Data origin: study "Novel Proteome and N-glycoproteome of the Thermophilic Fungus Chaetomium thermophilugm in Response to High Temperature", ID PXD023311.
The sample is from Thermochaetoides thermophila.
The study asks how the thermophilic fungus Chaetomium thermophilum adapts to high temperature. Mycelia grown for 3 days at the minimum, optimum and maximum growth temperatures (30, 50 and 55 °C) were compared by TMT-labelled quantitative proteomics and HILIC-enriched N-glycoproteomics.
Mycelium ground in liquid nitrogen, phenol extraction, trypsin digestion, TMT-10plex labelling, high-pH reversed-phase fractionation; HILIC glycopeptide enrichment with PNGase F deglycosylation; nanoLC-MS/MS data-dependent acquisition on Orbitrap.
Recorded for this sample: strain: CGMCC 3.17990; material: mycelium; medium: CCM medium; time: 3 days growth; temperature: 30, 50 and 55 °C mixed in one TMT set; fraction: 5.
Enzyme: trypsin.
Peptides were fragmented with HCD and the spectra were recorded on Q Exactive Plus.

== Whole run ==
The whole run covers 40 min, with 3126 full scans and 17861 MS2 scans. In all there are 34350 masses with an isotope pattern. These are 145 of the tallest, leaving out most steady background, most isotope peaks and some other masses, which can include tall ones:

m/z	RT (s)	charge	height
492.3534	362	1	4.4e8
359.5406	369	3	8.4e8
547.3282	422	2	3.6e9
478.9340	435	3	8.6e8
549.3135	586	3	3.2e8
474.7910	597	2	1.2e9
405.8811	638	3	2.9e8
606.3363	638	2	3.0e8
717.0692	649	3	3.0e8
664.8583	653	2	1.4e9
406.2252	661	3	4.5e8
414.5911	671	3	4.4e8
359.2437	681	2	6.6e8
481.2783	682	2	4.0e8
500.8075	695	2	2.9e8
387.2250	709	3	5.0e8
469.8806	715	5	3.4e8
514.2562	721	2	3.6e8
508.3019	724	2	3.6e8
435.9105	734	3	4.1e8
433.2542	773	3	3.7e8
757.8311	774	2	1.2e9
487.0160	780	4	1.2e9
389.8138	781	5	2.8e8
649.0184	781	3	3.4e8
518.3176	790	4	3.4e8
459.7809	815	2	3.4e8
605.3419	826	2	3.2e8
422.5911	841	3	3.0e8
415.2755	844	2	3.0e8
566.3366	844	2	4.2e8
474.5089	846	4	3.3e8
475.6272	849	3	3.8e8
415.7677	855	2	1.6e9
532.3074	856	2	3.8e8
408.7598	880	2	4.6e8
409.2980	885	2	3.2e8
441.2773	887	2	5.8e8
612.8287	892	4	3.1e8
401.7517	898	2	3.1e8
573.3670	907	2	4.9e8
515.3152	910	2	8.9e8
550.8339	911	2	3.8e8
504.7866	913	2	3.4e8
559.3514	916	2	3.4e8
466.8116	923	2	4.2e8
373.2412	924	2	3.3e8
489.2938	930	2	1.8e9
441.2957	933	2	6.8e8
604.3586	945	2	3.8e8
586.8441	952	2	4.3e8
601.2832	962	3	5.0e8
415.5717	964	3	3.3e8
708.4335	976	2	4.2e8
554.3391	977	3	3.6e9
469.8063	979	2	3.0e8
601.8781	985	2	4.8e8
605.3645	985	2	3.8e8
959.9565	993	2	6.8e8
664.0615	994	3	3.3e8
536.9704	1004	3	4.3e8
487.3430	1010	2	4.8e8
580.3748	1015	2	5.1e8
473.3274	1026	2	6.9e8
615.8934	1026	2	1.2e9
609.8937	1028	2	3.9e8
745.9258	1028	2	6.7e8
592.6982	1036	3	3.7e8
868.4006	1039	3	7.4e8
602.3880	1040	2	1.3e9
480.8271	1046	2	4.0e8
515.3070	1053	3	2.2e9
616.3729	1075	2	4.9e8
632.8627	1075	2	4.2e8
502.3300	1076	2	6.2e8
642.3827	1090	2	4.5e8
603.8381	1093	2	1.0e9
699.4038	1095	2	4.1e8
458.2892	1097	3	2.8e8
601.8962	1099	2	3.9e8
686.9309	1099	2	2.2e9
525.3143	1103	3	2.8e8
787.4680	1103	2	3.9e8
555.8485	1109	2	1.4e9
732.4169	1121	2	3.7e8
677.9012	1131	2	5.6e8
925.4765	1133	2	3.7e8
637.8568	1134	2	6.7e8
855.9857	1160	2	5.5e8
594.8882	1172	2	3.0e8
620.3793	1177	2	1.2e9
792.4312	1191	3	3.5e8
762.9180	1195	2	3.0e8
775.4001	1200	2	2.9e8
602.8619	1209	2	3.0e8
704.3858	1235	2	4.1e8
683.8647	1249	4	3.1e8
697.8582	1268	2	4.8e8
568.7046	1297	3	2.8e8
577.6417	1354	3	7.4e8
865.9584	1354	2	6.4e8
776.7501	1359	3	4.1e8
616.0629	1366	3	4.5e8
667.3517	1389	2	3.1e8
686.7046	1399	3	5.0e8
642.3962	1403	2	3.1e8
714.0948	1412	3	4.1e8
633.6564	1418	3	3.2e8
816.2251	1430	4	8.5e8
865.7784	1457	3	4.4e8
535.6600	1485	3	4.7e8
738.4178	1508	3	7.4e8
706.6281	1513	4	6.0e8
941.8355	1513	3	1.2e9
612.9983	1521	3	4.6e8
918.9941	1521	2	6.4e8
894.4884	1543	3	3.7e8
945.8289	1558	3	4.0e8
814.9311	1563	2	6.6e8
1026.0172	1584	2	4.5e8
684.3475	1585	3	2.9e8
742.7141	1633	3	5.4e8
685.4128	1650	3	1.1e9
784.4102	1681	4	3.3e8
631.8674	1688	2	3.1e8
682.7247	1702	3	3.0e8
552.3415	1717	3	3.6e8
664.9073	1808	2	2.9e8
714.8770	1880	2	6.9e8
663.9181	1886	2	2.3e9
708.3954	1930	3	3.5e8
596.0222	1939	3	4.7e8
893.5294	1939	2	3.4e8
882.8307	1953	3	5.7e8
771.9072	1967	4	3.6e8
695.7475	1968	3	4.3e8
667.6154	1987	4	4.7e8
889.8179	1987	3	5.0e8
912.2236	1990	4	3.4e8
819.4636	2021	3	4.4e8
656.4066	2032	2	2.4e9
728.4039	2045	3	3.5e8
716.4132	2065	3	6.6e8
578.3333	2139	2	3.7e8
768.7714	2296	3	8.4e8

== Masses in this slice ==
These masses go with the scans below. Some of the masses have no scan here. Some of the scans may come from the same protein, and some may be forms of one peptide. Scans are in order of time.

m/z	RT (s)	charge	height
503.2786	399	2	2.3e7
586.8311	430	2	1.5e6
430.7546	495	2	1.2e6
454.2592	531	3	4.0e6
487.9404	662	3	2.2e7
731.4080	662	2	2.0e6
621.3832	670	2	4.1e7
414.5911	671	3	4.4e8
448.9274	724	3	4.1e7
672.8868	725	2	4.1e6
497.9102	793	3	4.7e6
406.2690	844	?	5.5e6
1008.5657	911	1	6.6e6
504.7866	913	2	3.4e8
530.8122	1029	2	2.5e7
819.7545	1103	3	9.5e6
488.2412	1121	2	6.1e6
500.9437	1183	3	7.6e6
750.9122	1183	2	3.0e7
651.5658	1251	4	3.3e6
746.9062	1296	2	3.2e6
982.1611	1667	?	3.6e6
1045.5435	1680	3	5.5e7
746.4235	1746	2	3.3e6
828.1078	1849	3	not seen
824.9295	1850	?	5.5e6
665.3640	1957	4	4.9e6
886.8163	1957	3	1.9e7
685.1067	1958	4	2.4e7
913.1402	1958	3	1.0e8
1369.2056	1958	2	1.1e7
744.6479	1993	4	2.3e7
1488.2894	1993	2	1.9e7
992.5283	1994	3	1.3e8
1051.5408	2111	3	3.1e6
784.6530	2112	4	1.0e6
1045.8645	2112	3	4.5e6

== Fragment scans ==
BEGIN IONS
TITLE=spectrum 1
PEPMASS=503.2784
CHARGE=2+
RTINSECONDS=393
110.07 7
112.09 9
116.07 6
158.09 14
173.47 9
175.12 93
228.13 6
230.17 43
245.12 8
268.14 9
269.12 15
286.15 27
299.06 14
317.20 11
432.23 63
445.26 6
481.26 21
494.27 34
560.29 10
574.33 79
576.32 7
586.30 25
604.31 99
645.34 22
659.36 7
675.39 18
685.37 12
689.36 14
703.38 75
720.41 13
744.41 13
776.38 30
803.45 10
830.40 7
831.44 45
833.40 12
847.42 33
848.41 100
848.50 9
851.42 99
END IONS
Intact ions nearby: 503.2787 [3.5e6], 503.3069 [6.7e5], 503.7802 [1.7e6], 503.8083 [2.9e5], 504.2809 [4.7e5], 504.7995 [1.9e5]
Fragment matches:
  175.12 y1 +R
  574.33 y5
  689.36 y6 +D
  317.20 b1 +(tmt)-S
  432.23 b2 +D
  604.31 b4 +AT
  703.38 b5 +V
  831.44 b6 +Q
  158.09 y1-NH3
  286.15 y2-NH3
  586.30 b4-H2O
  685.37 b5-H2O
  576.32 a4
  675.39 a5
  803.45 a6
  494.27 parent-H2O^2
  228.13 internal VQ
  112.09 Imm-R-NH3
  230.17 whole tag
Ranking:
1. (tmt)-SDATVQR (confidence 0.80)
Protein: RRM domain-containing protein (CTHT_0033900, G0S622, Chaetomium thermophilum), if the peptide is right

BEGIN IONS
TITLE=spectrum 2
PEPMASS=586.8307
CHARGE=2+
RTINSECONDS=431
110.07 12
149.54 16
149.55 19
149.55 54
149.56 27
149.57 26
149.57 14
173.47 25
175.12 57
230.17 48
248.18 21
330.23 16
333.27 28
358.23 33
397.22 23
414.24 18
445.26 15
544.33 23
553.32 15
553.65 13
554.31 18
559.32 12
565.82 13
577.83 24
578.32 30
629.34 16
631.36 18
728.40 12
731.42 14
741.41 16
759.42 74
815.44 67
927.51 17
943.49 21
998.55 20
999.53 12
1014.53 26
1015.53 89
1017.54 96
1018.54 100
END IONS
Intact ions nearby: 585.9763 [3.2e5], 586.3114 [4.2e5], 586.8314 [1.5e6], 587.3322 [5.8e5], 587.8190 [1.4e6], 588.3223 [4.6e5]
Fragment matches:
  175.12 y1 +R
  414.24 y4 +PAA
  629.34 y6 +SQ
  728.40 y7 +V
  815.44 y8 +S
  358.23 b1 +(tmt)-Q
  445.26 b2 +S
  544.33 b3 +V
  631.36 b4 +S
  759.42 b5 +Q
  927.51 b7 +PA
  998.55 b8 +A
  397.22 y4-NH3
  741.41 b5-H2O
  330.23 a1
  731.42 a5
  577.83 parent-H2O^2
  578.32 parent-NH3^2
  230.17 whole tag
Ranking:
1. (tmt)-QSVSQPAAR (confidence 0.99)
Protein: fumarate reductase (NADH) (CTHT_0054940, G0SBV6, Chaetomium thermophilum)

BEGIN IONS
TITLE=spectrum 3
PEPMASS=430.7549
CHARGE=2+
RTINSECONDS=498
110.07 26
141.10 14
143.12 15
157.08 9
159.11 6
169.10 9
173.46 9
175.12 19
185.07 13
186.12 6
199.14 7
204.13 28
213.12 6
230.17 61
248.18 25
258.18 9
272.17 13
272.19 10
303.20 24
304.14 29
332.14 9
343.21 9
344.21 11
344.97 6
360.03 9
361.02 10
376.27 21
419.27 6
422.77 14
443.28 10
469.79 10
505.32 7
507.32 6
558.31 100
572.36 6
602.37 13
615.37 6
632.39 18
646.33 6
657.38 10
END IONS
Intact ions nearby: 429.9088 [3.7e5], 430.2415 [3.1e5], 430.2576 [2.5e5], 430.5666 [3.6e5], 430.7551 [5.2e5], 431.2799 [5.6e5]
Fragment matches: no assignments
Ranking: no reliable match

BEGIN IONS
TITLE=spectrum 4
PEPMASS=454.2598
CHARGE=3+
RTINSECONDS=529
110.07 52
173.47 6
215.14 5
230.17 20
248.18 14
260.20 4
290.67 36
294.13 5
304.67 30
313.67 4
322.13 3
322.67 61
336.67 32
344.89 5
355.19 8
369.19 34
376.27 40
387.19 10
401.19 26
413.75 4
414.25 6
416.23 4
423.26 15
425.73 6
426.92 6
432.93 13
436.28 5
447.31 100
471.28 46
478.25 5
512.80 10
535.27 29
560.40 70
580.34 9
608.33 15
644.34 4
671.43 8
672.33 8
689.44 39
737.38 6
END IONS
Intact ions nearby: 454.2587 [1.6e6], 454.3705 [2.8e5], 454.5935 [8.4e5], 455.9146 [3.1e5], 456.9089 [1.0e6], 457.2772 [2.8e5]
Fragment matches:
  376.27 y1 +K(tmt)
  447.31 y2 +A
  560.40 y3 +L
  689.44 y4 +E
  413.75 y5^2 +H
  478.25 b2 +(tmt)-M(ox)T
  535.27 b3 +G
  672.33 b4 +H
  336.67 b4^2
  401.19 b5^2 +E
  671.43 y4-H2O
  414.25 b2-CH4SO
  471.28 b3-CH4SO
  608.33 b4-CH4SO
  737.38 b5-CH4SO
  644.34 a4
  432.93 parent-CH4SO^3
  110.07 Imm-H
  230.17 whole tag
Ranking:
1. (tmt)-M(ox)TGHELAK(tmt) (confidence 0.99)
Protein: fumarate reductase (NADH) (CTHT_0054940, G0SBV6, Chaetomium thermophilum)

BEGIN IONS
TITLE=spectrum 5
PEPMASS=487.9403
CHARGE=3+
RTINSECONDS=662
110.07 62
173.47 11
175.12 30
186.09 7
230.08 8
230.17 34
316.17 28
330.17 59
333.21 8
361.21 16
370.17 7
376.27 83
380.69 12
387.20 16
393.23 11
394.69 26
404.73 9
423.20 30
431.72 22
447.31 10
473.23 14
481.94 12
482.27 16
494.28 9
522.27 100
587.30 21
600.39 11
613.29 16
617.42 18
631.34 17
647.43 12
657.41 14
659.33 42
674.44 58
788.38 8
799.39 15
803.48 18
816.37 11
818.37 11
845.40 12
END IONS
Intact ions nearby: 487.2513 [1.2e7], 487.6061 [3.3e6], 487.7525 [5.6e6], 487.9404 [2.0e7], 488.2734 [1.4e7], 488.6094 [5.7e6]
Fragment matches:
  376.27 y1 +K(tmt)
  617.42 y3 +QL
  674.44 y4 +G
  803.48 y5 +E
  393.23 b1 +(tmt)-Y
  522.27 b2 +E
  659.33 b3 +H
  330.17 b3^2
  788.38 b4 +E
  394.69 b4^2
  845.40 b5 +G
  423.20 b5^2
  600.39 y3-NH3
  657.41 y4-NH3
  494.28 a2
  631.34 a3
  481.94 parent-H2O^3
  482.27 parent-NH3^3
  186.09 internal GQ
  110.07 Imm-H
  230.17 whole tag
Ranking:
1. (tmt)-YEHEGQLK(tmt) (confidence 0.99)
Protein: fumarate reductase (NADH) (CTHT_0054940, G0SBV6, Chaetomium thermophilum)

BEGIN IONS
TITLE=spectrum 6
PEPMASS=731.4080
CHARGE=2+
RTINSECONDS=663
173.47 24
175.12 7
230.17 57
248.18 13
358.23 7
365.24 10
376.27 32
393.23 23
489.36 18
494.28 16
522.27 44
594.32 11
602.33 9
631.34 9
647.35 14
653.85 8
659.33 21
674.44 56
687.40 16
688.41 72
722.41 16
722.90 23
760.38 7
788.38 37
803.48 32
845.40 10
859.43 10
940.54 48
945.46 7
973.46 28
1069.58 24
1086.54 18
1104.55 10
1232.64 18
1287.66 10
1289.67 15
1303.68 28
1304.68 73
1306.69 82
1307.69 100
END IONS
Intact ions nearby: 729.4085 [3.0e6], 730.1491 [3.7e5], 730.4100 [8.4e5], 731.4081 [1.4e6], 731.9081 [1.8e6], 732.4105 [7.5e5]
Same neutral mass as scan 5, in a different charge state and at about the same time. Shared peaks include that scan's b1, b2, b3, b4, b5, y1, y4 and y5.
Fragment matches:
  376.27 y1 +K(tmt)
  489.36 y2 +L
  674.44 y4 +GQ
  803.48 y5 +E
  940.54 y6 +H
  1069.58 y7 +E
  393.23 b1 +(tmt)-Y
  522.27 b2 +E
  659.33 b3 +H
  788.38 b4 +E
  845.40 b5 +G
  973.46 b6 +Q
  1086.54 b7 +L
  365.24 a1
  494.28 a2
  631.34 a3
  760.38 a4
  945.46 a6
  722.41 parent-H2O^2
  230.17 whole tag
  722.90 parent-H2O^2 13C
Ranking:
1. (tmt)-YEHEGQLK(tmt) (confidence 0.99)
Protein: fumarate reductase (NADH) (CTHT_0054940, G0SBV6, Chaetomium thermophilum)

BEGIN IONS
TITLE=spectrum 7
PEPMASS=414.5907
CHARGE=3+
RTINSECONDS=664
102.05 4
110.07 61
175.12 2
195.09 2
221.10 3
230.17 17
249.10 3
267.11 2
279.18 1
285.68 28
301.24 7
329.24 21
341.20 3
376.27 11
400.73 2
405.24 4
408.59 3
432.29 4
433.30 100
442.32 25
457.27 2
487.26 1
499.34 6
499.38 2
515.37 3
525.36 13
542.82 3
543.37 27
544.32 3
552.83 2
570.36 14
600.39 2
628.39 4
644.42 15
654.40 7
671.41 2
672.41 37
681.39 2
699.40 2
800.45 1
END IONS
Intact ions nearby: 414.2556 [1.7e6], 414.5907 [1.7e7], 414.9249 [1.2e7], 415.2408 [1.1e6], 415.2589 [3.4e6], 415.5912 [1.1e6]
Fragment matches:
  376.27 y1 +K(tmt)
  433.30 y2 +G
  570.36 y3 +H
  285.68 y3^2
  699.40 y4 +E
  800.45 y5 +T
  400.73 y5^2
  457.27 y6^2 +L
  329.24 b1 +(tmt)-V
  442.32 b2 +L
  543.37 b3 +T
  672.41 b4 +E
  405.24 b5^2 +H
  681.39 y4-H2O
  341.20 y4-H2O^2
  525.36 b3-H2O
  654.40 b4-H2O
  301.24 a1
  515.37 a3
  644.42 a4
  408.59 parent-H2O^3
  195.09 internal HG
  249.10 internal EH-H2O
  267.11 internal EH
  102.05 Imm-E
  110.07 Imm-H
  230.17 whole tag
Ranking:
1. (tmt)-VLTEHGK(tmt) (confidence 0.99)
Protein: Citrate synthase (CTHT_0008530, G0S029, Chaetomium thermophilum)

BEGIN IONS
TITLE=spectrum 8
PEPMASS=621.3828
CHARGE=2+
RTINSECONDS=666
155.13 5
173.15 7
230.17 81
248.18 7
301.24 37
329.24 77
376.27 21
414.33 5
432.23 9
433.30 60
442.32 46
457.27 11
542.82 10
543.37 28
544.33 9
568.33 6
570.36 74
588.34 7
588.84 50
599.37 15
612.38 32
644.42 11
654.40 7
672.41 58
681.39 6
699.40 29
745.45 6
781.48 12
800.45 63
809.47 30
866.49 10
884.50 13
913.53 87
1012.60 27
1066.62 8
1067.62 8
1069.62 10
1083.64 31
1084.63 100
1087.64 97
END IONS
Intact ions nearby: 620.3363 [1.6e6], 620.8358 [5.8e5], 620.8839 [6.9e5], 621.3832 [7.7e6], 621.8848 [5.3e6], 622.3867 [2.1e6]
Same neutral mass as scan 7, in a different charge state and at about the same time. Recurring here: that scan's b3, b4, y1, y2, y3, y4, y5 and y6^2.
Fragment matches:
  376.27 y1 +K(tmt)
  433.30 y2 +G
  570.36 y3 +H
  699.40 y4 +E
  800.45 y5 +T
  913.53 y6 +L
  457.27 y6^2
  329.24 b1 +(tmt)-V
  442.32 b2 +L
  543.37 b3 +T
  672.41 b4 +E
  809.47 b5 +H
  866.49 b6 +G
  681.39 y4-H2O
  654.40 b4-H2O
  301.24 a1
  414.33 a2
  644.42 a4
  781.48 a5
  612.38 parent-H2O^2
  230.17 whole tag
Ranking:
1. (tmt)-VLTEHGK(tmt) (confidence 0.99)
Protein: Citrate synthase (CTHT_0008530, G0S029, Chaetomium thermophilum)

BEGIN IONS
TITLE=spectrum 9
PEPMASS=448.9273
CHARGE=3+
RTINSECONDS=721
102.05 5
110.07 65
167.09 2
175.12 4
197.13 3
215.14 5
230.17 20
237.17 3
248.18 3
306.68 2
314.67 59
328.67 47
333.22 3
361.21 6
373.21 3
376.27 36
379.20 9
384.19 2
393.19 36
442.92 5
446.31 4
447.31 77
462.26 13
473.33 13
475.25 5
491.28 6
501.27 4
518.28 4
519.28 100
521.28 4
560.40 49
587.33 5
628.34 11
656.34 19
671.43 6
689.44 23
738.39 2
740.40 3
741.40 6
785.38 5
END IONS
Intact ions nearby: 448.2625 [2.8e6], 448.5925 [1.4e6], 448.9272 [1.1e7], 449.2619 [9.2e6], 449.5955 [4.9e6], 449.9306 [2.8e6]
Against scan 4, this peptide measures about 16.00 Da lighter. The peaks in common include that scan's y1, y2, y3 and y4. Moved by the same mass, divided by the ion's charge: scan 4's b2 to 462.26, b3 to 519.28, b4 to 656.34, b4^2 to 328.67, b5^2 to 393.19.
Fragment matches:
  376.27 y1 +K(tmt)
  447.31 y2 +A
  560.40 y3 +L
  689.44 y4 +E
  361.21 b1 +(tmt)-M
  462.26 b2 +T
  519.28 b3 +G
  656.34 b4 +H
  328.67 b4^2
  785.38 b5 +E
  393.19 b5^2
  671.43 y4-H2O
  501.27 b3-H2O
  384.19 b5-H2O^2
  333.22 a1
  491.28 a3
  628.34 a4
  442.92 parent-H2O^3
  102.05 Imm-E
  110.07 Imm-H
  230.17 whole tag
Ranking:
1. (tmt)-MTGHELAK(tmt) (confidence 0.99)
Protein: fumarate reductase (NADH) (CTHT_0054940, G0SBV6, Chaetomium thermophilum)

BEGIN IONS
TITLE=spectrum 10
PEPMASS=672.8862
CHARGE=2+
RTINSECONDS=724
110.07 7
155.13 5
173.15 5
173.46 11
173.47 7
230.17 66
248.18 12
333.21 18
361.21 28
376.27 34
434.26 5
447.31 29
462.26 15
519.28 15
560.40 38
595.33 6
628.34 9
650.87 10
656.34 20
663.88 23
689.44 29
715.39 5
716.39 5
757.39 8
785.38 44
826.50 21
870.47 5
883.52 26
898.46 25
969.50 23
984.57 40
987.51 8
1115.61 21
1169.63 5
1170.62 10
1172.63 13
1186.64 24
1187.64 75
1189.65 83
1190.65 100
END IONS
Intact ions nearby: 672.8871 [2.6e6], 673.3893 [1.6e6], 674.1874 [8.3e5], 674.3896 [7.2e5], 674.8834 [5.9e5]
Same neutral mass as scan 9, at another charge and at about the same time. Recurring here: that scan's b2, b3, b4, b5, y1, y2, y3 and y4.
Fragment matches:
  376.27 y1 +K(tmt)
  447.31 y2 +A
  560.40 y3 +L
  689.44 y4 +E
  826.50 y5 +H
  883.52 y6 +G
  984.57 y7 +T
  361.21 b1 +(tmt)-M
  462.26 b2 +T
  519.28 b3 +G
  656.34 b4 +H
  785.38 b5 +E
  898.46 b6 +L
  969.50 b7 +A
  333.21 a1
  434.26 a2
  628.34 a4
  757.39 a5
  870.47 a6
  663.88 parent-H2O^2
  110.07 Imm-H
  230.17 whole tag
Ranking:
1. (tmt)-MTGHELAK(tmt) (confidence 0.99)
Protein: fumarate reductase (NADH) (CTHT_0054940, G0SBV6, Chaetomium thermophilum)

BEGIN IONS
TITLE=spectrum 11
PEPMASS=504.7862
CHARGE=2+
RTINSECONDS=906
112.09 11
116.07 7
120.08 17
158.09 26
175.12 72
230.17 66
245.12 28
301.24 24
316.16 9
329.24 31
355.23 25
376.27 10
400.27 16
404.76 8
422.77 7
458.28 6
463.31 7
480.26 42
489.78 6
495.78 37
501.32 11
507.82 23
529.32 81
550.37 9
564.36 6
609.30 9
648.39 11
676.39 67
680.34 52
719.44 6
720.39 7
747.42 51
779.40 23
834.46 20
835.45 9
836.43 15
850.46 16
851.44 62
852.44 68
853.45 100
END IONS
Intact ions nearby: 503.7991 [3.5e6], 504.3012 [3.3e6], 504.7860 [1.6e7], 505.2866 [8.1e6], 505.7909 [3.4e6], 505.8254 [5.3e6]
Fragment matches:
  175.12 y1 +R
  480.26 y4 +FAS
  609.30 y5 +E
  680.34 y6 +A
  329.24 b1 +(tmt)-V
  400.27 b2 +A
  529.32 b3 +E
  676.39 b4 +F
  747.42 b5 +A
  834.46 b6 +S
  158.09 y1-NH3
  245.12 y2-NH3
  316.16 y3-NH3
  301.24 a1
  501.32 a3
  648.39 a4
  495.78 parent-H2O^2
  112.09 Imm-R-NH3
  120.08 Imm-F
  230.17 whole tag
Ranking:
1. (tmt)-VAEFASR (confidence 0.99)
Protein: Plasma membrane ATPase (CTHT_0008510, G0S027, Chaetomium thermophilum)

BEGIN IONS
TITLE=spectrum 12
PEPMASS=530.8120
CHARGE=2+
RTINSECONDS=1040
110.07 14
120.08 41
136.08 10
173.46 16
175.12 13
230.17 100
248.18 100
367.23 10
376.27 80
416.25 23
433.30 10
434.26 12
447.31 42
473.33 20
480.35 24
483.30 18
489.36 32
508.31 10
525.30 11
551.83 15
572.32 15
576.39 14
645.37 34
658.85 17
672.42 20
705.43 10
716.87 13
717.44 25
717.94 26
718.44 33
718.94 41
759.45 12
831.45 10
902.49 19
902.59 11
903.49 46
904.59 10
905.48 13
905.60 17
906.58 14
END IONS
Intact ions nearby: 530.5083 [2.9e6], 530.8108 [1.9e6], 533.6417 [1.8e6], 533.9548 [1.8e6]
Fragment matches: no assignments
Ranking: not identified

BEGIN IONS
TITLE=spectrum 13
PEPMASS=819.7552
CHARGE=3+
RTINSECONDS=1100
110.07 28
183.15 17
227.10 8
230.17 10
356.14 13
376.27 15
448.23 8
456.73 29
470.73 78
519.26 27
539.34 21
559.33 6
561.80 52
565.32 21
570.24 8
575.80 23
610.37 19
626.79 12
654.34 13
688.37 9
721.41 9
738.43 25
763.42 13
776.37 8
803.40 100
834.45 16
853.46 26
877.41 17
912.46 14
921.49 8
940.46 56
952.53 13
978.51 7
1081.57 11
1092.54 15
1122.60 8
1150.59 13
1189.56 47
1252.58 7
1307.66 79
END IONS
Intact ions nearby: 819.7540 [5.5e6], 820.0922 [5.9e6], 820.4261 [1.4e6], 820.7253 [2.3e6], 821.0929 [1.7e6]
Fragment matches:
  376.27 y1 +K(tmt)
  539.34 y2 +Y
  610.37 y3 +A
  738.43 y4 +Q
  853.46 y5 +D
  952.53 y6 +V
  1081.57 y7 +E
  1307.66 y9 +PE
  654.34 y9^2
  559.33 b3 +(tmt)-TVE
  688.37 b4 +E
  803.40 b5 +D
  940.46 b6 +H
  470.73 b6^2
  519.26 b7^2 +P
  1150.59 b8 +I
  575.80 b8^2
  721.41 y4-NH3
  912.46 a6
  1122.60 a8
  227.10 internal PE
  356.14 internal PEE
  570.24 internal PEEVD
  110.07 Imm-H
  230.17 whole tag
Ranking:
1. (tmt)-TVEEDHPIPEEVDQAYK(tmt) (confidence 0.99)
Protein: Plasma membrane ATPase (CTHT_0008510, G0S027, Chaetomium thermophilum)

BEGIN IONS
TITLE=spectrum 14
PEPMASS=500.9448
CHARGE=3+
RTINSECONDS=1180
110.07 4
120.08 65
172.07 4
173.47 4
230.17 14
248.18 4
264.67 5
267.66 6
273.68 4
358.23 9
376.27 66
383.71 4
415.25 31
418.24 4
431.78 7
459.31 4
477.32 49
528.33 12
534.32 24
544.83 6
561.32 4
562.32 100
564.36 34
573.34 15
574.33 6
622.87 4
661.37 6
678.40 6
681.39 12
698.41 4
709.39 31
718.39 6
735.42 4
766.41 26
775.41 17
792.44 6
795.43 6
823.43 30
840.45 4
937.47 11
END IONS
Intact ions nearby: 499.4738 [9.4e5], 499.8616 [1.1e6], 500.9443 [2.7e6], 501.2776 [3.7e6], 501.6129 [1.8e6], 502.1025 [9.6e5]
Fragment matches:
  376.27 y1 +K(tmt)
  477.32 y2 +T
  564.36 y3 +S
  678.40 y4 +N
  735.42 y5 +G
  792.44 y6 +G
  358.23 b1 +(tmt)-Q
  415.25 b2 +G
  562.32 b3 +F
  709.39 b4 +F
  766.41 b5 +G
  823.43 b6 +G
  937.47 b7 +N
  459.31 y2-H2O
  273.68 y3-H2O^2
  661.37 y4-NH3
  718.39 y5-NH3
  775.41 y6-NH3
  534.32 a3
  681.39 a4
  795.43 a6
  172.07 internal GN
  120.08 Imm-F
  230.17 whole tag
Ranking:
1. (tmt)-QGFFGGNSTK(tmt) (confidence 0.99)
Protein: fumarate reductase (NADH) (CTHT_0054940, G0SBV6, Chaetomium thermophilum)

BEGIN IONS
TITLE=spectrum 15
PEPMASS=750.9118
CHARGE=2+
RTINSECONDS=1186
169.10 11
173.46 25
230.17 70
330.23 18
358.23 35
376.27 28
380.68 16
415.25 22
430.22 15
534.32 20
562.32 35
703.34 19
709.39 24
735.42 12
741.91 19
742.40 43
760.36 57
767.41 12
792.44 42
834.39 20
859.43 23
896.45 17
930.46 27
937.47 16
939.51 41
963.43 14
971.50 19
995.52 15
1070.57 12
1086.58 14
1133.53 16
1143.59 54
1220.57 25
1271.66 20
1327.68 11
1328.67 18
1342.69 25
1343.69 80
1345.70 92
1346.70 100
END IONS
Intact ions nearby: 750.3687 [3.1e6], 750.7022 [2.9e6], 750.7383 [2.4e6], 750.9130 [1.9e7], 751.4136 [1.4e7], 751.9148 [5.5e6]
Same neutral mass as scan 14, at another charge and at about the same time. Shared peaks include that scan's b1, b2, b3, b4, b7, y1, y5 and y6.
Fragment matches:
  376.27 y1 +K(tmt)
  735.42 y5
  792.44 y6 +G
  939.51 y7 +F
  1086.58 y8 +F
  1143.59 y9 +G
  358.23 b1 +(tmt)-Q
  415.25 b2 +G
  562.32 b3 +F
  709.39 b4 +F
  937.47 b7 +GGN
  330.23 a1
  534.32 a3
  741.91 parent-H2O^2
  742.40 parent-NH3^2
  230.17 whole tag
Ranking:
1. (tmt)-QGFFGGNSTK(tmt) (confidence 0.99)
Protein: fumarate reductase (NADH) (CTHT_0054940, G0SBV6, Chaetomium thermophilum)
Probable second peptide in the scan: (tmt)-AANC(cam)GGVAVSGLEMAQNSQR (3+), giving b5 703.34, b6 760.36, y7 834.39, b7 859.43, b8 930.46, y8 963.43, y10 1133.53, y11 1220.57

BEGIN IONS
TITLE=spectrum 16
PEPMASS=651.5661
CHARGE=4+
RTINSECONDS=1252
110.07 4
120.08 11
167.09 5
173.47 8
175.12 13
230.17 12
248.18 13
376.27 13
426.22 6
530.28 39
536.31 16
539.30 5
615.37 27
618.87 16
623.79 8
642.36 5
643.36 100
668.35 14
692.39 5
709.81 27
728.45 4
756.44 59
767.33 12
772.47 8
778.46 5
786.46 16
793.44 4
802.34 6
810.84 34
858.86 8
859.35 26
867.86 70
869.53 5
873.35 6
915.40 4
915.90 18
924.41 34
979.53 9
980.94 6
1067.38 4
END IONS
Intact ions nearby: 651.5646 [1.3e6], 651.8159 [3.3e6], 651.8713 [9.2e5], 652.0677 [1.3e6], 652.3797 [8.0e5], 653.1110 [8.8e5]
Fragment matches:
  175.12 y1 +R
  426.22 y3 +GH(cam)
  539.30 y4 +L
  668.35 y5 +E
  623.79 y9^2
  709.81 y11^2 +GD
  767.33 y12^2 +D
  810.84 y13^2 +S
  867.86 y14^2 +N
  924.41 y15^2 +L
  980.94 y16^2 +L
  530.28 b4
  643.36 b5 +I
  756.44 b6 +L
  869.53 b7 +L
  802.34 y13-NH3^2
  858.86 y14-H2O^2
  859.35 y14-NH3^2
  915.40 y15-H2O^2
  915.90 y15-NH3^2
  615.37 a5
  728.45 a6
  110.07 Imm-H
  120.08 Imm-F
  230.17 whole tag
Ranking:
1. (tmt)-GEGGILLNSDGDRFC(cam)DELGH(cam)R (confidence 0.75)
Protein: fumarate reductase (NADH) (CTHT_0054940, G0SBV6, Chaetomium thermophilum), if the peptide is right

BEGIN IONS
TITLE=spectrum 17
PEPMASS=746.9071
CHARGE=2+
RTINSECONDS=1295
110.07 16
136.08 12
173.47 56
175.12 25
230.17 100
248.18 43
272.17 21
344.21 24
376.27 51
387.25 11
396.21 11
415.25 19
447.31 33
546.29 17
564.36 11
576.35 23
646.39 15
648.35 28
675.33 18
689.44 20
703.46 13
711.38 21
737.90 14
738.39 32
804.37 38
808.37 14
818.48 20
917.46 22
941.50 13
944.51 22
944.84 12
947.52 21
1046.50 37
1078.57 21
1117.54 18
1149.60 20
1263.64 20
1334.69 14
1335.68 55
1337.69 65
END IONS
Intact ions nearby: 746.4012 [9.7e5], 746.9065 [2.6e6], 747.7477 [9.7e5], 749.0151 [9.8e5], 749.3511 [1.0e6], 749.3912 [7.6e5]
Fragment matches:
  376.27 y1 +K(tmt)
  447.31 y2 +A
  576.35 y3 +E
  689.44 y4 +L
  818.48 y5 +E
  947.52 y6 +E
  1078.57 y7 +M
  1149.60 y8 +A
  344.21 b1 +(tmt)-N
  415.25 b2 +A
  546.29 b3 +M
  675.33 b4 +E
  804.37 b5 +E
  917.46 b6 +L
  1046.50 b7 +E
  1117.54 b8 +A
  387.25 a2
  737.90 parent-H2O^2
  738.39 parent-NH3^2
  230.17 whole tag
Ranking:
1. (tmt)-NAMEELEAK(tmt) (confidence 0.99)
Protein: Splicing factor YJU2 (CTHT_0065640, G0SGA6, Chaetomium thermophilum)

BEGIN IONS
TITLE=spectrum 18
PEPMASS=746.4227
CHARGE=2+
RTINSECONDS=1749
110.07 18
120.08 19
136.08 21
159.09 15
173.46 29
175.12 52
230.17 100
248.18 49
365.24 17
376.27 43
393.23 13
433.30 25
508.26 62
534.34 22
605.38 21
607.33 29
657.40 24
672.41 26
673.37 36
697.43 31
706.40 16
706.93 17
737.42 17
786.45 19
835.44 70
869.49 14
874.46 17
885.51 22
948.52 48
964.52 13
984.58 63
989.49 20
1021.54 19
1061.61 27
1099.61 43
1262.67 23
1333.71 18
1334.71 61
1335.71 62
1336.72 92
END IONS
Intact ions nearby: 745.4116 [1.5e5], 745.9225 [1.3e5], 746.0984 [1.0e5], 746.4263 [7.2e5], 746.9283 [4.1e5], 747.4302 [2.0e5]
Fragment matches:
  175.12 y1 +R
  657.40 y5
  786.45 y6 +E
  885.51 y7 +V
  984.58 y8 +V
  1099.61 y9 +N(deam)
  393.23 b1 +(tmt)-Y
  508.26 b2 +N(deam)
  607.33 b3 +V
  706.40 b4 +V
  835.44 b5 +E
  948.52 b6 +I
  1061.61 b7 +L
  365.24 a1
  737.42 parent-H2O^2
  136.08 Imm-Y
  230.17 whole tag
Ranking:
1. (tmt)-YN(deam)VVEILQQR (confidence 0.99)
Protein: Plasma membrane ATPase (CTHT_0008510, G0S027, Chaetomium thermophilum)

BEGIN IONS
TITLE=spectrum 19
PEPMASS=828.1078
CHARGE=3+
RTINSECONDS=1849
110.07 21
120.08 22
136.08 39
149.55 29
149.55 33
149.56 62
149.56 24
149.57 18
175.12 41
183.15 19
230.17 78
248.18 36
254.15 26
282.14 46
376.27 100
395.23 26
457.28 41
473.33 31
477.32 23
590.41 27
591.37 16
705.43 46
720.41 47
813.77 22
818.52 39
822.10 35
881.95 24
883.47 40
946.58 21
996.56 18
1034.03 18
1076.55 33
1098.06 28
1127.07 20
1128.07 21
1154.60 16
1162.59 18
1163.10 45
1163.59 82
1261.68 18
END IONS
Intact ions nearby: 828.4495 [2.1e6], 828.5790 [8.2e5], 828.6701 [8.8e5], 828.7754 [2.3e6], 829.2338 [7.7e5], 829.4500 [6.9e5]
Fragment matches:
  175.12 y1 +R
  457.28 y7^2
  881.95 y15^2
  1076.55 y18^2 +FLE
  591.37 b3 +(tmt)-TFL
  720.41 b4 +E
  883.47 b5 +Y
  996.56 b6 +L
  1034.03 b16^2
  1098.06 b17^2 +Q
  1154.60 b18^2 +L
  822.10 parent-H2O^3
  120.08 Imm-F
  136.08 Imm-Y
  230.17 whole tag
Ranking:
1. (tmt)-TFLEYLGNGETDREIVQLR (confidence 0.99)
Protein: Serine hydroxymethyltransferase (CTHT_0047070, G0S9T2, Chaetomium thermophilum)

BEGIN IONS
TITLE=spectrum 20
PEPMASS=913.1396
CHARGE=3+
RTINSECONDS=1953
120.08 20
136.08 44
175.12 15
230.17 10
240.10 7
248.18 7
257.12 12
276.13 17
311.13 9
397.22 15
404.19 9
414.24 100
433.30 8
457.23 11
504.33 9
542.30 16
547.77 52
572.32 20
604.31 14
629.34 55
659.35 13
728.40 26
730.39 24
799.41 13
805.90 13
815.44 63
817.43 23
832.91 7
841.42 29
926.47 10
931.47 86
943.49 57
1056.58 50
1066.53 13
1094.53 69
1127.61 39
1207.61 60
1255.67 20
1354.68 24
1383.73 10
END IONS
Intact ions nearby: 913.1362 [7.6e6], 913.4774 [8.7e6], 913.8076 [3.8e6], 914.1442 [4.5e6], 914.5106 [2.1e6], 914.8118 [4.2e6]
Against scan 2, the neutral mass is about 1564.75 Da heavier. Recurring here: scan 2's y1, y4, y6, y7 and y8.
Fragment matches:
  175.12 y1 +R
  414.24 y4 +PAA
  542.30 y5 +Q
  629.34 y6 +S
  728.40 y7 +V
  815.44 y8 +S
  943.49 y9 +Q
  1056.58 y10 +L
  1127.61 y11 +A
  1255.67 y12 +Q
  1383.73 y13 +Q
  572.32 b4
  659.35 b5 +S
  730.39 b6 +A
  817.43 b7 +S
  931.47 b8 +N
  1094.53 b9 +Y
  1207.61 b10 +L
  1354.68 b11 +F
  397.22 y4-NH3
  926.47 y9-NH3
  799.41 b7-H2O
  1066.53 a9
  257.12 internal QQ
  276.13 internal FQ
  404.19 internal FQQ
  120.08 Imm-F
  136.08 Imm-Y
  230.17 whole tag
Ranking:
1. (tmt)-VAGDSASNYLFQQALQSVSQPAAR (confidence 0.99)
Protein: fumarate reductase (NADH) (CTHT_0054940, G0SBV6, Chaetomium thermophilum)

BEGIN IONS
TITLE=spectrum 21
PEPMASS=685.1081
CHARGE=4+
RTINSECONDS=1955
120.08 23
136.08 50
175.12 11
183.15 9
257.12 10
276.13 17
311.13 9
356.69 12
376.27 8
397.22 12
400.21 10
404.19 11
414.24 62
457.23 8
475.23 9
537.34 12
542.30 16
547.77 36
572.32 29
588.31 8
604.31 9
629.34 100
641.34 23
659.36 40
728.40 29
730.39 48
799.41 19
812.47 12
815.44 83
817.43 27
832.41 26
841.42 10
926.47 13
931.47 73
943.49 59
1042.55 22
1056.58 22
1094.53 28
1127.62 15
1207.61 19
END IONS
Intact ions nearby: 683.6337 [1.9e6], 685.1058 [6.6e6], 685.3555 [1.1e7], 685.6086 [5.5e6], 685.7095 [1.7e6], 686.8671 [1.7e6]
The same neutral mass as scan 20, in a different charge state and at about the same time. The peaks in common include that scan's y4, y5, y6, y7, y8, y9, y10 and y11.
Fragment matches:
  175.12 y1 +R
  414.24 y4 +PAA
  542.30 y5 +Q
  629.34 y6 +S
  728.40 y7 +V
  815.44 y8 +S
  943.49 y9 +Q
  1056.58 y10 +L
  1127.62 y11 +A
  572.32 b4
  659.36 b5 +S
  730.39 b6 +A
  817.43 b7 +S
  931.47 b8 +N
  1094.53 b9 +Y
  1207.61 b10 +L
  397.22 y4-NH3
  926.47 y9-NH3
  641.34 b5-H2O
  799.41 b7-H2O
  257.12 internal QQ
  276.13 internal FQ
  404.19 internal FQQ
  475.23 internal FQQA
  120.08 Imm-F
  136.08 Imm-Y
Ranking:
1. (tmt)-VAGDSASNYLFQQALQSVSQPAAR (confidence 0.99)
Protein: fumarate reductase (NADH) (CTHT_0054940, G0SBV6, Chaetomium thermophilum)

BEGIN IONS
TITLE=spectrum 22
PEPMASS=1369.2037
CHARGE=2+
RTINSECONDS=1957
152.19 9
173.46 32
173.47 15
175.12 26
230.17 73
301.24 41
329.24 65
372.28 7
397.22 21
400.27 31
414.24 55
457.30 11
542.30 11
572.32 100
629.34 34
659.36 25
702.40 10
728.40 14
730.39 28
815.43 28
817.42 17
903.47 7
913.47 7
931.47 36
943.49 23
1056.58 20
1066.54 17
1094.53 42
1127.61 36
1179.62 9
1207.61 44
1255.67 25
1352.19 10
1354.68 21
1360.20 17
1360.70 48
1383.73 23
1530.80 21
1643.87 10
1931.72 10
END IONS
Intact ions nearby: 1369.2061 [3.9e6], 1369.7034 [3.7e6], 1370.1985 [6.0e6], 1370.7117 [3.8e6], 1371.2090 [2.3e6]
The same neutral mass as scan 20, at another charge and at about the same time. Shared peaks include scan 20's y6, y7, y8, y9, y10, y11, y12 and y13.
Fragment matches:
  175.12 y1 +R
  414.24 y4 +PAA
  542.30 y5 +Q
  629.34 y6 +S
  728.40 y7 +V
  815.43 y8 +S
  943.49 y9 +Q
  1056.58 y10 +L
  1127.61 y11 +A
  1255.67 y12 +Q
  1383.73 y13 +Q
  1530.80 y14 +F
  1643.87 y15 +L
  329.24 b1 +(tmt)-V
  400.27 b2 +A
  457.30 b3 +G
  572.32 b4 +D
  659.36 b5 +S
  730.39 b6 +A
  817.42 b7 +S
  931.47 b8 +N
  1094.53 b9 +Y
  1207.61 b10 +L
  1354.68 b11 +F
  397.22 y4-NH3
  301.24 a1
  372.28 a2
  702.40 a6
  903.47 a8
  1066.54 a9
  1179.62 a10
  1360.20 parent-H2O^2
  1360.70 parent-NH3^2
  230.17 whole tag
Ranking:
1. (tmt)-VAGDSASNYLFQQALQSVSQPAAR (confidence 0.99)
Protein: fumarate reductase (NADH) (CTHT_0054940, G0SBV6, Chaetomium thermophilum)

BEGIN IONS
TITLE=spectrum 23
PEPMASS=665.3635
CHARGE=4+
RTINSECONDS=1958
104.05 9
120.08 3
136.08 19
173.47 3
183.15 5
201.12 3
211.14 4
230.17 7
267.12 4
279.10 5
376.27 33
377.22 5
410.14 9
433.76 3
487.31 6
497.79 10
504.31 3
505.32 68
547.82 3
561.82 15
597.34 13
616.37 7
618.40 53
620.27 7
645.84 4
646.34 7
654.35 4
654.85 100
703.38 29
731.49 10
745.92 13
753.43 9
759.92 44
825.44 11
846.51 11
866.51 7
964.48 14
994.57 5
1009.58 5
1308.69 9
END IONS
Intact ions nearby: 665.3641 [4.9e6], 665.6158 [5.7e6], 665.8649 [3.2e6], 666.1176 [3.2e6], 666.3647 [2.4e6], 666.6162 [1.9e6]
Fragment matches:
  376.27 y1 +K(tmt)
  505.32 y2 +E
  618.40 y3 +I
  731.49 y4 +I
  846.51 y5 +D
  1009.58 y6 +Y
  616.37 b4
  753.43 b5 +H
  377.22 b5^2
  866.51 b6 +L
  433.76 b6^2
  994.57 b7 +Q
  497.79 b7^2
  561.82 b8^2 +Q
  597.34 b9^2 +A
  1308.69 b10 +D
  654.85 b10^2
  703.38 b11^2 +P
  759.92 b12^2 +I
  825.44 b13^2 +M
  964.48 b15^2 +YD
  487.31 y2-H2O
  645.84 b10-H2O^2
  646.34 b10-NH3^2
  183.15 internal PI-CO
  211.14 internal PI
  279.10 internal YD
  410.14 internal MYD
  620.27 internal PIMYD
  104.05 Imm-M
  136.08 Imm-Y
  230.17 whole tag
Ranking:
1. (tmt)-MLAAHLQQADPIMYDIIEK(tmt) (confidence 0.99)
Protein: Serine hydroxymethyltransferase (CTHT_0047070, G0S9T2, Chaetomium thermophilum)

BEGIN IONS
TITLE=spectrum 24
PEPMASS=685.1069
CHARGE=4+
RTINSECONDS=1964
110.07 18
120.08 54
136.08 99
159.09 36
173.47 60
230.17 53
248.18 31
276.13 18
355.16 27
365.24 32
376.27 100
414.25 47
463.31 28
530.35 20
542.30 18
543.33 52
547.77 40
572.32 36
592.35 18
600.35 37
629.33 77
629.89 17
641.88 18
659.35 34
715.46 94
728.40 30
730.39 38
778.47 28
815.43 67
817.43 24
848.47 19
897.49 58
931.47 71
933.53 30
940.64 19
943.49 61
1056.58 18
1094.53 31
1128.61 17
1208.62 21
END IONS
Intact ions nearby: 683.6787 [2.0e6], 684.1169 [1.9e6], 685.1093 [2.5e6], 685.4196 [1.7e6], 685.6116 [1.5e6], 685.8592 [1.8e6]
The same neutral mass as scan 20, at another charge and at about the same time. Recurring here: scan 20's b9, y4, y5, y6, y7, y8, y9 and y10.
Fragment matches:
  414.25 y4
  542.30 y5 +Q
  629.33 y6 +S
  728.40 y7 +V
  815.43 y8 +S
  943.49 y9 +Q
  1056.58 y10 +L
  572.32 b4
  659.35 b5 +S
  730.39 b6 +A
  817.43 b7 +S
  931.47 b8 +N
  1094.53 b9 +Y
  276.13 internal FQ
  120.08 Imm-F
  136.08 Imm-Y
  230.17 whole tag
Ranking:
1. (tmt)-VAGDSASNYLFQQALQSVSQPAAR (confidence 0.99)
Protein: fumarate reductase (NADH) (CTHT_0054940, G0SBV6, Chaetomium thermophilum)

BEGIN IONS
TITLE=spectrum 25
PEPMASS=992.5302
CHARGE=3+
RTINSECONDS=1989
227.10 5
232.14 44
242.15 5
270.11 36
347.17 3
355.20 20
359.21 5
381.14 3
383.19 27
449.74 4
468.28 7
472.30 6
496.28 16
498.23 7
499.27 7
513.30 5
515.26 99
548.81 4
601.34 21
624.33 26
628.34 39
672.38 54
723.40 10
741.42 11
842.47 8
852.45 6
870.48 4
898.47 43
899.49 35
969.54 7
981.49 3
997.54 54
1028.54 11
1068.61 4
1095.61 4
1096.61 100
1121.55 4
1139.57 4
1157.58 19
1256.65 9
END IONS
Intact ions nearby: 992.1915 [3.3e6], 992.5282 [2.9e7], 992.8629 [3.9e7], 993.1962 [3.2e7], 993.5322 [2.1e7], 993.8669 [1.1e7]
Fragment matches:
  232.14 y2 +GR
  347.17 y3 +D
  515.26 y5 +PA
  628.34 y6 +I
  741.42 y7 +I
  842.47 y8 +T
  899.49 y9 +G
  1028.54 y10 +E
  1157.58 y11 +E
  1256.65 y12 +V
  359.21 b1 +(tmt)-E
  472.30 b2 +I
  601.34 b3 +E
  672.38 b4 +A
  898.47 b6 +PE
  997.54 b7 +V
  1096.61 b8 +V
  498.23 y5-NH3
  1139.57 y11-H2O
  870.48 a6
  969.54 a7
  1068.61 a8
  227.10 internal PE
  242.15 internal LQ
  270.11 internal PGD
  383.19 internal PGDI
  496.28 internal PGDIL
  624.33 internal PGDILQ
Ranking:
1. (tmt)-EIEAPEVVPGDILQVEEGTIIPADGR (confidence 0.99)
Protein: Plasma membrane ATPase (CTHT_0008510, G0S027, Chaetomium thermophilum)

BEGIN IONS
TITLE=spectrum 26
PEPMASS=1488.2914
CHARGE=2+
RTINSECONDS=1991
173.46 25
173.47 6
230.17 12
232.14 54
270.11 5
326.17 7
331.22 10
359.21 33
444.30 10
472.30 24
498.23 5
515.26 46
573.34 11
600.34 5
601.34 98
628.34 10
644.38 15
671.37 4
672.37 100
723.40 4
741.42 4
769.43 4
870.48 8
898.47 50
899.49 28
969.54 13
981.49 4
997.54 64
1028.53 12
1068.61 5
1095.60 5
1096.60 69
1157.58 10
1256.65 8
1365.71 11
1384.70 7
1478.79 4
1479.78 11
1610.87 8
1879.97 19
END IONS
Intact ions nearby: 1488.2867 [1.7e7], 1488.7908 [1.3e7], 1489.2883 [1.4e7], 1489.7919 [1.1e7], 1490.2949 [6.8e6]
Same neutral mass as scan 25, in a different charge state and at about the same time. Shared peaks include that scan's y2, y5, y6, y7, y9, y10, y11 and y12.
Fragment matches:
  232.14 y2 +GR
  515.26 y5 +PAD
  628.34 y6 +I
  741.42 y7 +I
  899.49 y9 +GT
  1028.53 y10 +E
  1157.58 y11 +E
  1256.65 y12 +V
  1384.70 y13 +Q
  1610.87 y15 +IL
  1879.97 y18 +PGD
  359.21 b1 +(tmt)-E
  472.30 b2 +I
  601.34 b3 +E
  672.37 b4 +A
  769.43 b5 +P
  898.47 b6 +E
  997.54 b7 +V
  1096.60 b8 +V
  1365.71 b11 +PGD
  1478.79 b12 +I
  498.23 y5-NH3
  331.22 a1
  444.30 a2
  573.34 a3
  644.38 a4
  870.48 a6
  969.54 a7
  1068.61 a8
  1479.78 parent-NH3^2
  270.11 internal PGD
  326.17 internal PEV
  230.17 whole tag
Ranking:
1. (tmt)-EIEAPEVVPGDILQVEEGTIIPADGR (confidence 0.99)
Protein: Plasma membrane ATPase (CTHT_0008510, G0S027, Chaetomium thermophilum)

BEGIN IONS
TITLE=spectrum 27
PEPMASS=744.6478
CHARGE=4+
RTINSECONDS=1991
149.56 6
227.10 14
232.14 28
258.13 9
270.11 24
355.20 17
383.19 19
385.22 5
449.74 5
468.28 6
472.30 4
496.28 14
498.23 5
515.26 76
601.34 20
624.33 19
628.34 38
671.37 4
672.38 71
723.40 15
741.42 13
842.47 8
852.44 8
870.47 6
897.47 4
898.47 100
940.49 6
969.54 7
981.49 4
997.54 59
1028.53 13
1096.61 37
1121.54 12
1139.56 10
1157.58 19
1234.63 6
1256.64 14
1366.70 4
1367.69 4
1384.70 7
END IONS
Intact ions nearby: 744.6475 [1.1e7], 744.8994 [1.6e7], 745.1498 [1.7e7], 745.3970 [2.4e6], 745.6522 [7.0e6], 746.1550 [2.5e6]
Same neutral mass as scan 26, at another charge and at about the same time. Shared peaks include scan 26's y2, y5, y6, y7, y10, y11, y12 and y13.
Fragment matches:
  232.14 y2 +GR
  515.26 y5 +PAD
  258.13 y5^2
  628.34 y6 +I
  741.42 y7 +I
  842.47 y8 +T
  1028.53 y10 +EG
  1157.58 y11 +E
  1256.64 y12 +V
  1384.70 y13 +Q
  940.49 y18^2
  472.30 b2 +(tmt)-EI
  601.34 b3 +E
  672.38 b4 +A
  898.47 b6 +PE
  997.54 b7 +V
  1096.61 b8 +V
  498.23 y5-NH3
  1139.56 y11-H2O
  1366.70 y13-H2O
  1367.69 y13-NH3
  870.47 a6
  969.54 a7
  227.10 internal PE
  270.11 internal PGD
  383.19 internal PGDI
  496.28 internal PGDIL
  624.33 internal PGDILQ
Ranking:
1. (tmt)-EIEAPEVVPGDILQVEEGTIIPADGR (confidence 0.99)
Protein: Plasma membrane ATPase (CTHT_0008510, G0S027, Chaetomium thermophilum)

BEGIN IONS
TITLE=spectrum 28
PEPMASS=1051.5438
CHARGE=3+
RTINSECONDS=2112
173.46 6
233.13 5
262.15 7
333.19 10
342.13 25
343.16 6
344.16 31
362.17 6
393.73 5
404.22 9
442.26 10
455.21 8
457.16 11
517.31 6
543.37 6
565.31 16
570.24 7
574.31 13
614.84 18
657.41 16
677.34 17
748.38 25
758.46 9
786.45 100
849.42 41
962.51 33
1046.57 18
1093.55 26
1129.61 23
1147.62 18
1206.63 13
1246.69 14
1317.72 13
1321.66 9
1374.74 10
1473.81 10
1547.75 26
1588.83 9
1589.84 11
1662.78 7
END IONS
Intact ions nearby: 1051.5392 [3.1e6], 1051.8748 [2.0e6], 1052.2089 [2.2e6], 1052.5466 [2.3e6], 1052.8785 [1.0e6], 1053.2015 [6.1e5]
Fragment matches:
  262.15 y2 +SR
  333.19 y3 +A
  404.22 y4 +A
  517.31 y5 +L
  677.34 y6 +C(cam)
  748.38 y7 +A
  849.42 y8 +T
  962.51 y9 +L
  1093.55 y10 +M
  1206.63 y11 +L
  1321.66 y12 +D
  543.37 b3 +(tmt)-LSL
  657.41 b4 +N
  786.45 b5 +E
  1046.57 b7 +PY
  1147.62 b8 +T
  1246.69 b9 +V
  1317.72 b10 +A
  1374.74 b11 +G
  1473.81 b12 +V
  1588.83 b13 +D
  1129.61 b8-H2O
  758.46 a5
  343.16 internal AGVD
  344.16 internal PYT-H2O
  362.17 internal PYT
  1589.84 b13 13C
Ranking:
1. (tmt)-LSLNEPYTVAGVDP(ox)EDLMLTAC(cam)LAASR via the M+1 peak (confidence 0.90)
Protein: Plasma membrane ATPase (CTHT_0008510, G0S027, Chaetomium thermophilum)

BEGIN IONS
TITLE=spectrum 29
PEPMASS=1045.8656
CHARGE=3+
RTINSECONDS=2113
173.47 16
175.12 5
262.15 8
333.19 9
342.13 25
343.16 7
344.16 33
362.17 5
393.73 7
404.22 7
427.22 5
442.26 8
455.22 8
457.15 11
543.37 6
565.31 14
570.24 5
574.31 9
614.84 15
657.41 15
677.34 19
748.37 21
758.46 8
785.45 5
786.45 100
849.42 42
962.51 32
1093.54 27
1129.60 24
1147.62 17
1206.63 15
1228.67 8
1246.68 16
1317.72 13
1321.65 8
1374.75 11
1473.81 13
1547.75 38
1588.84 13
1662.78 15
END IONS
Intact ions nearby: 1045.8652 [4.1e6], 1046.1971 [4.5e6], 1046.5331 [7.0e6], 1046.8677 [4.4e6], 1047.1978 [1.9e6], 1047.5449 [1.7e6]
Fragment matches:
  175.12 y1 +R
  262.15 y2 +S
  333.19 y3 +A
  404.22 y4 +A
  677.34 y6 +C(cam)L
  748.37 y7 +A
  849.42 y8 +T
  962.51 y9 +L
  1093.54 y10 +M
  1206.63 y11 +L
  1321.65 y12 +D
  1547.75 y14 +PE
  1662.78 y15 +D
  543.37 b3 +(tmt)-LSL
  657.41 b4 +N
  786.45 b5 +E
  1147.62 b8 +PYT
  1246.68 b9 +V
  1317.72 b10 +A
  1374.75 b11 +G
  1473.81 b12 +V
  1588.84 b13 +D
  1129.60 b8-H2O
  1228.67 b9-H2O
  758.46 a5
  342.13 internal DPE
  343.16 internal AGVD
  344.16 internal PYT-H2O
  362.17 internal PYT
  455.22 internal PEDL
  457.15 internal DPED
Ranking:
1. (tmt)-LSLNEPYTVAGVDPEDLMLTAC(cam)LAASR (confidence 0.99)
Protein: Plasma membrane ATPase (CTHT_0008510, G0S027, Chaetomium thermophilum)

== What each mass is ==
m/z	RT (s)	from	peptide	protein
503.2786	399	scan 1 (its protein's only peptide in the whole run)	(tmt)-SDATVQR (uncertain)	RRM domain-containing protein (G0S622), if the peptide is right (rests on one peptide)
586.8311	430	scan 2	(tmt)-QSVSQPAAR	fumarate reductase (NADH) (G0SBV6)
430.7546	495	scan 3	unassigned	-
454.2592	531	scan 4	(tmt)-M(ox)TGHELAK(tmt)	fumarate reductase (NADH) (G0SBV6)
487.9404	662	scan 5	(tmt)-YEHEGQLK(tmt)	fumarate reductase (NADH) (G0SBV6)
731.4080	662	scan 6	(tmt)-YEHEGQLK(tmt)	fumarate reductase (NADH) (G0SBV6)
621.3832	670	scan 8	(tmt)-VLTEHGK(tmt)	Citrate synthase (G0S029)
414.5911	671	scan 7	(tmt)-VLTEHGK(tmt)	Citrate synthase (G0S029)
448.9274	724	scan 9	(tmt)-MTGHELAK(tmt)	fumarate reductase (NADH) (G0SBV6)
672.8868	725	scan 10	(tmt)-MTGHELAK(tmt)	fumarate reductase (NADH) (G0SBV6)
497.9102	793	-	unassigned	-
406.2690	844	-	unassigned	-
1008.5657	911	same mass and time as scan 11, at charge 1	(tmt)-VAEFASR	Plasma membrane ATPase (G0S027)
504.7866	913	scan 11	(tmt)-VAEFASR	Plasma membrane ATPase (G0S027)
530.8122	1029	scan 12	unassigned	-
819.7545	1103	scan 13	(tmt)-TVEEDHPIPEEVDQAYK(tmt)	Plasma membrane ATPase (G0S027)
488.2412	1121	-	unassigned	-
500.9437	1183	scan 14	(tmt)-QGFFGGNSTK(tmt)	fumarate reductase (NADH) (G0SBV6)
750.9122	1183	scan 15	(tmt)-QGFFGGNSTK(tmt)	fumarate reductase (NADH) (G0SBV6)
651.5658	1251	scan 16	(tmt)-GEGGILLNSDGDRFC(cam)DELGH(cam)R (uncertain)	fumarate reductase (NADH) (G0SBV6), if the peptide is right
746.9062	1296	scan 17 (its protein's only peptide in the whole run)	(tmt)-NAMEELEAK(tmt)	Splicing factor YJU2 (G0SGA6) (rests on one peptide)
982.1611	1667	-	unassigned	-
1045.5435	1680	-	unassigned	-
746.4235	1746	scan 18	(tmt)-YN(deam)VVEILQQR	Plasma membrane ATPase (G0S027)
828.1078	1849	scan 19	(tmt)-TFLEYLGNGETDREIVQLR	Serine hydroxymethyltransferase (G0S9T2)
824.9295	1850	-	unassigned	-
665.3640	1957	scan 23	(tmt)-MLAAHLQQADPIMYDIIEK(tmt)	Serine hydroxymethyltransferase (G0S9T2)
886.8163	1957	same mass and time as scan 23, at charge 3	(tmt)-MLAAHLQQADPIMYDIIEK(tmt)	Serine hydroxymethyltransferase (G0S9T2)
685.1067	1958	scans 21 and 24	(tmt)-VAGDSASNYLFQQALQSVSQPAAR	fumarate reductase (NADH) (G0SBV6)
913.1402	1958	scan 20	(tmt)-VAGDSASNYLFQQALQSVSQPAAR	fumarate reductase (NADH) (G0SBV6)
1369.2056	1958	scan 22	(tmt)-VAGDSASNYLFQQALQSVSQPAAR	fumarate reductase (NADH) (G0SBV6)
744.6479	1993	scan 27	(tmt)-EIEAPEVVPGDILQVEEGTIIPADGR	Plasma membrane ATPase (G0S027)
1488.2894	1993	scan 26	(tmt)-EIEAPEVVPGDILQVEEGTIIPADGR	Plasma membrane ATPase (G0S027)
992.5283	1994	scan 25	(tmt)-EIEAPEVVPGDILQVEEGTIIPADGR	Plasma membrane ATPase (G0S027)
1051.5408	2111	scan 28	(tmt)-LSLNEPYTVAGVDP(ox)EDLMLTAC(cam)LAASR via the M+1 peak	Plasma membrane ATPase (G0S027)
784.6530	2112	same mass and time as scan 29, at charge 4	(tmt)-LSLNEPYTVAGVDPEDLMLTAC(cam)LAASR	Plasma membrane ATPase (G0S027)
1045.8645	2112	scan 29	(tmt)-LSLNEPYTVAGVDPEDLMLTAC(cam)LAASR	Plasma membrane ATPase (G0S027)

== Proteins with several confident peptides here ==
- Scans 2, 4, 5, 6, 9, 10, 14, 15, 20, 21, 22 and 24: 5 peptides of fumarate reductase (NADH) (CTHT_0054940, G0SBV6, Chaetomium thermophilum). These scans cover residues 35-44, 177-184, 339-346 and 455-478 of its 624 residues. Scan 16 may belong here too.
- Scans 11, 13, 18, 25, 26, 27, 28 and 29: 5 peptides of Plasma membrane ATPase (CTHT_0008510, G0S027, Chaetomium thermophilum). These scans cover residues 187-212, 385-411, 480-496, 499-505 and 613-622 of its 917 residues.
- Scans 19 and 23: 2 peptides of Serine hydroxymethyltransferase (CTHT_0047070, G0S9T2, Chaetomium thermophilum). These scans cover residues 53-71 and 495-513 of its 532 residues.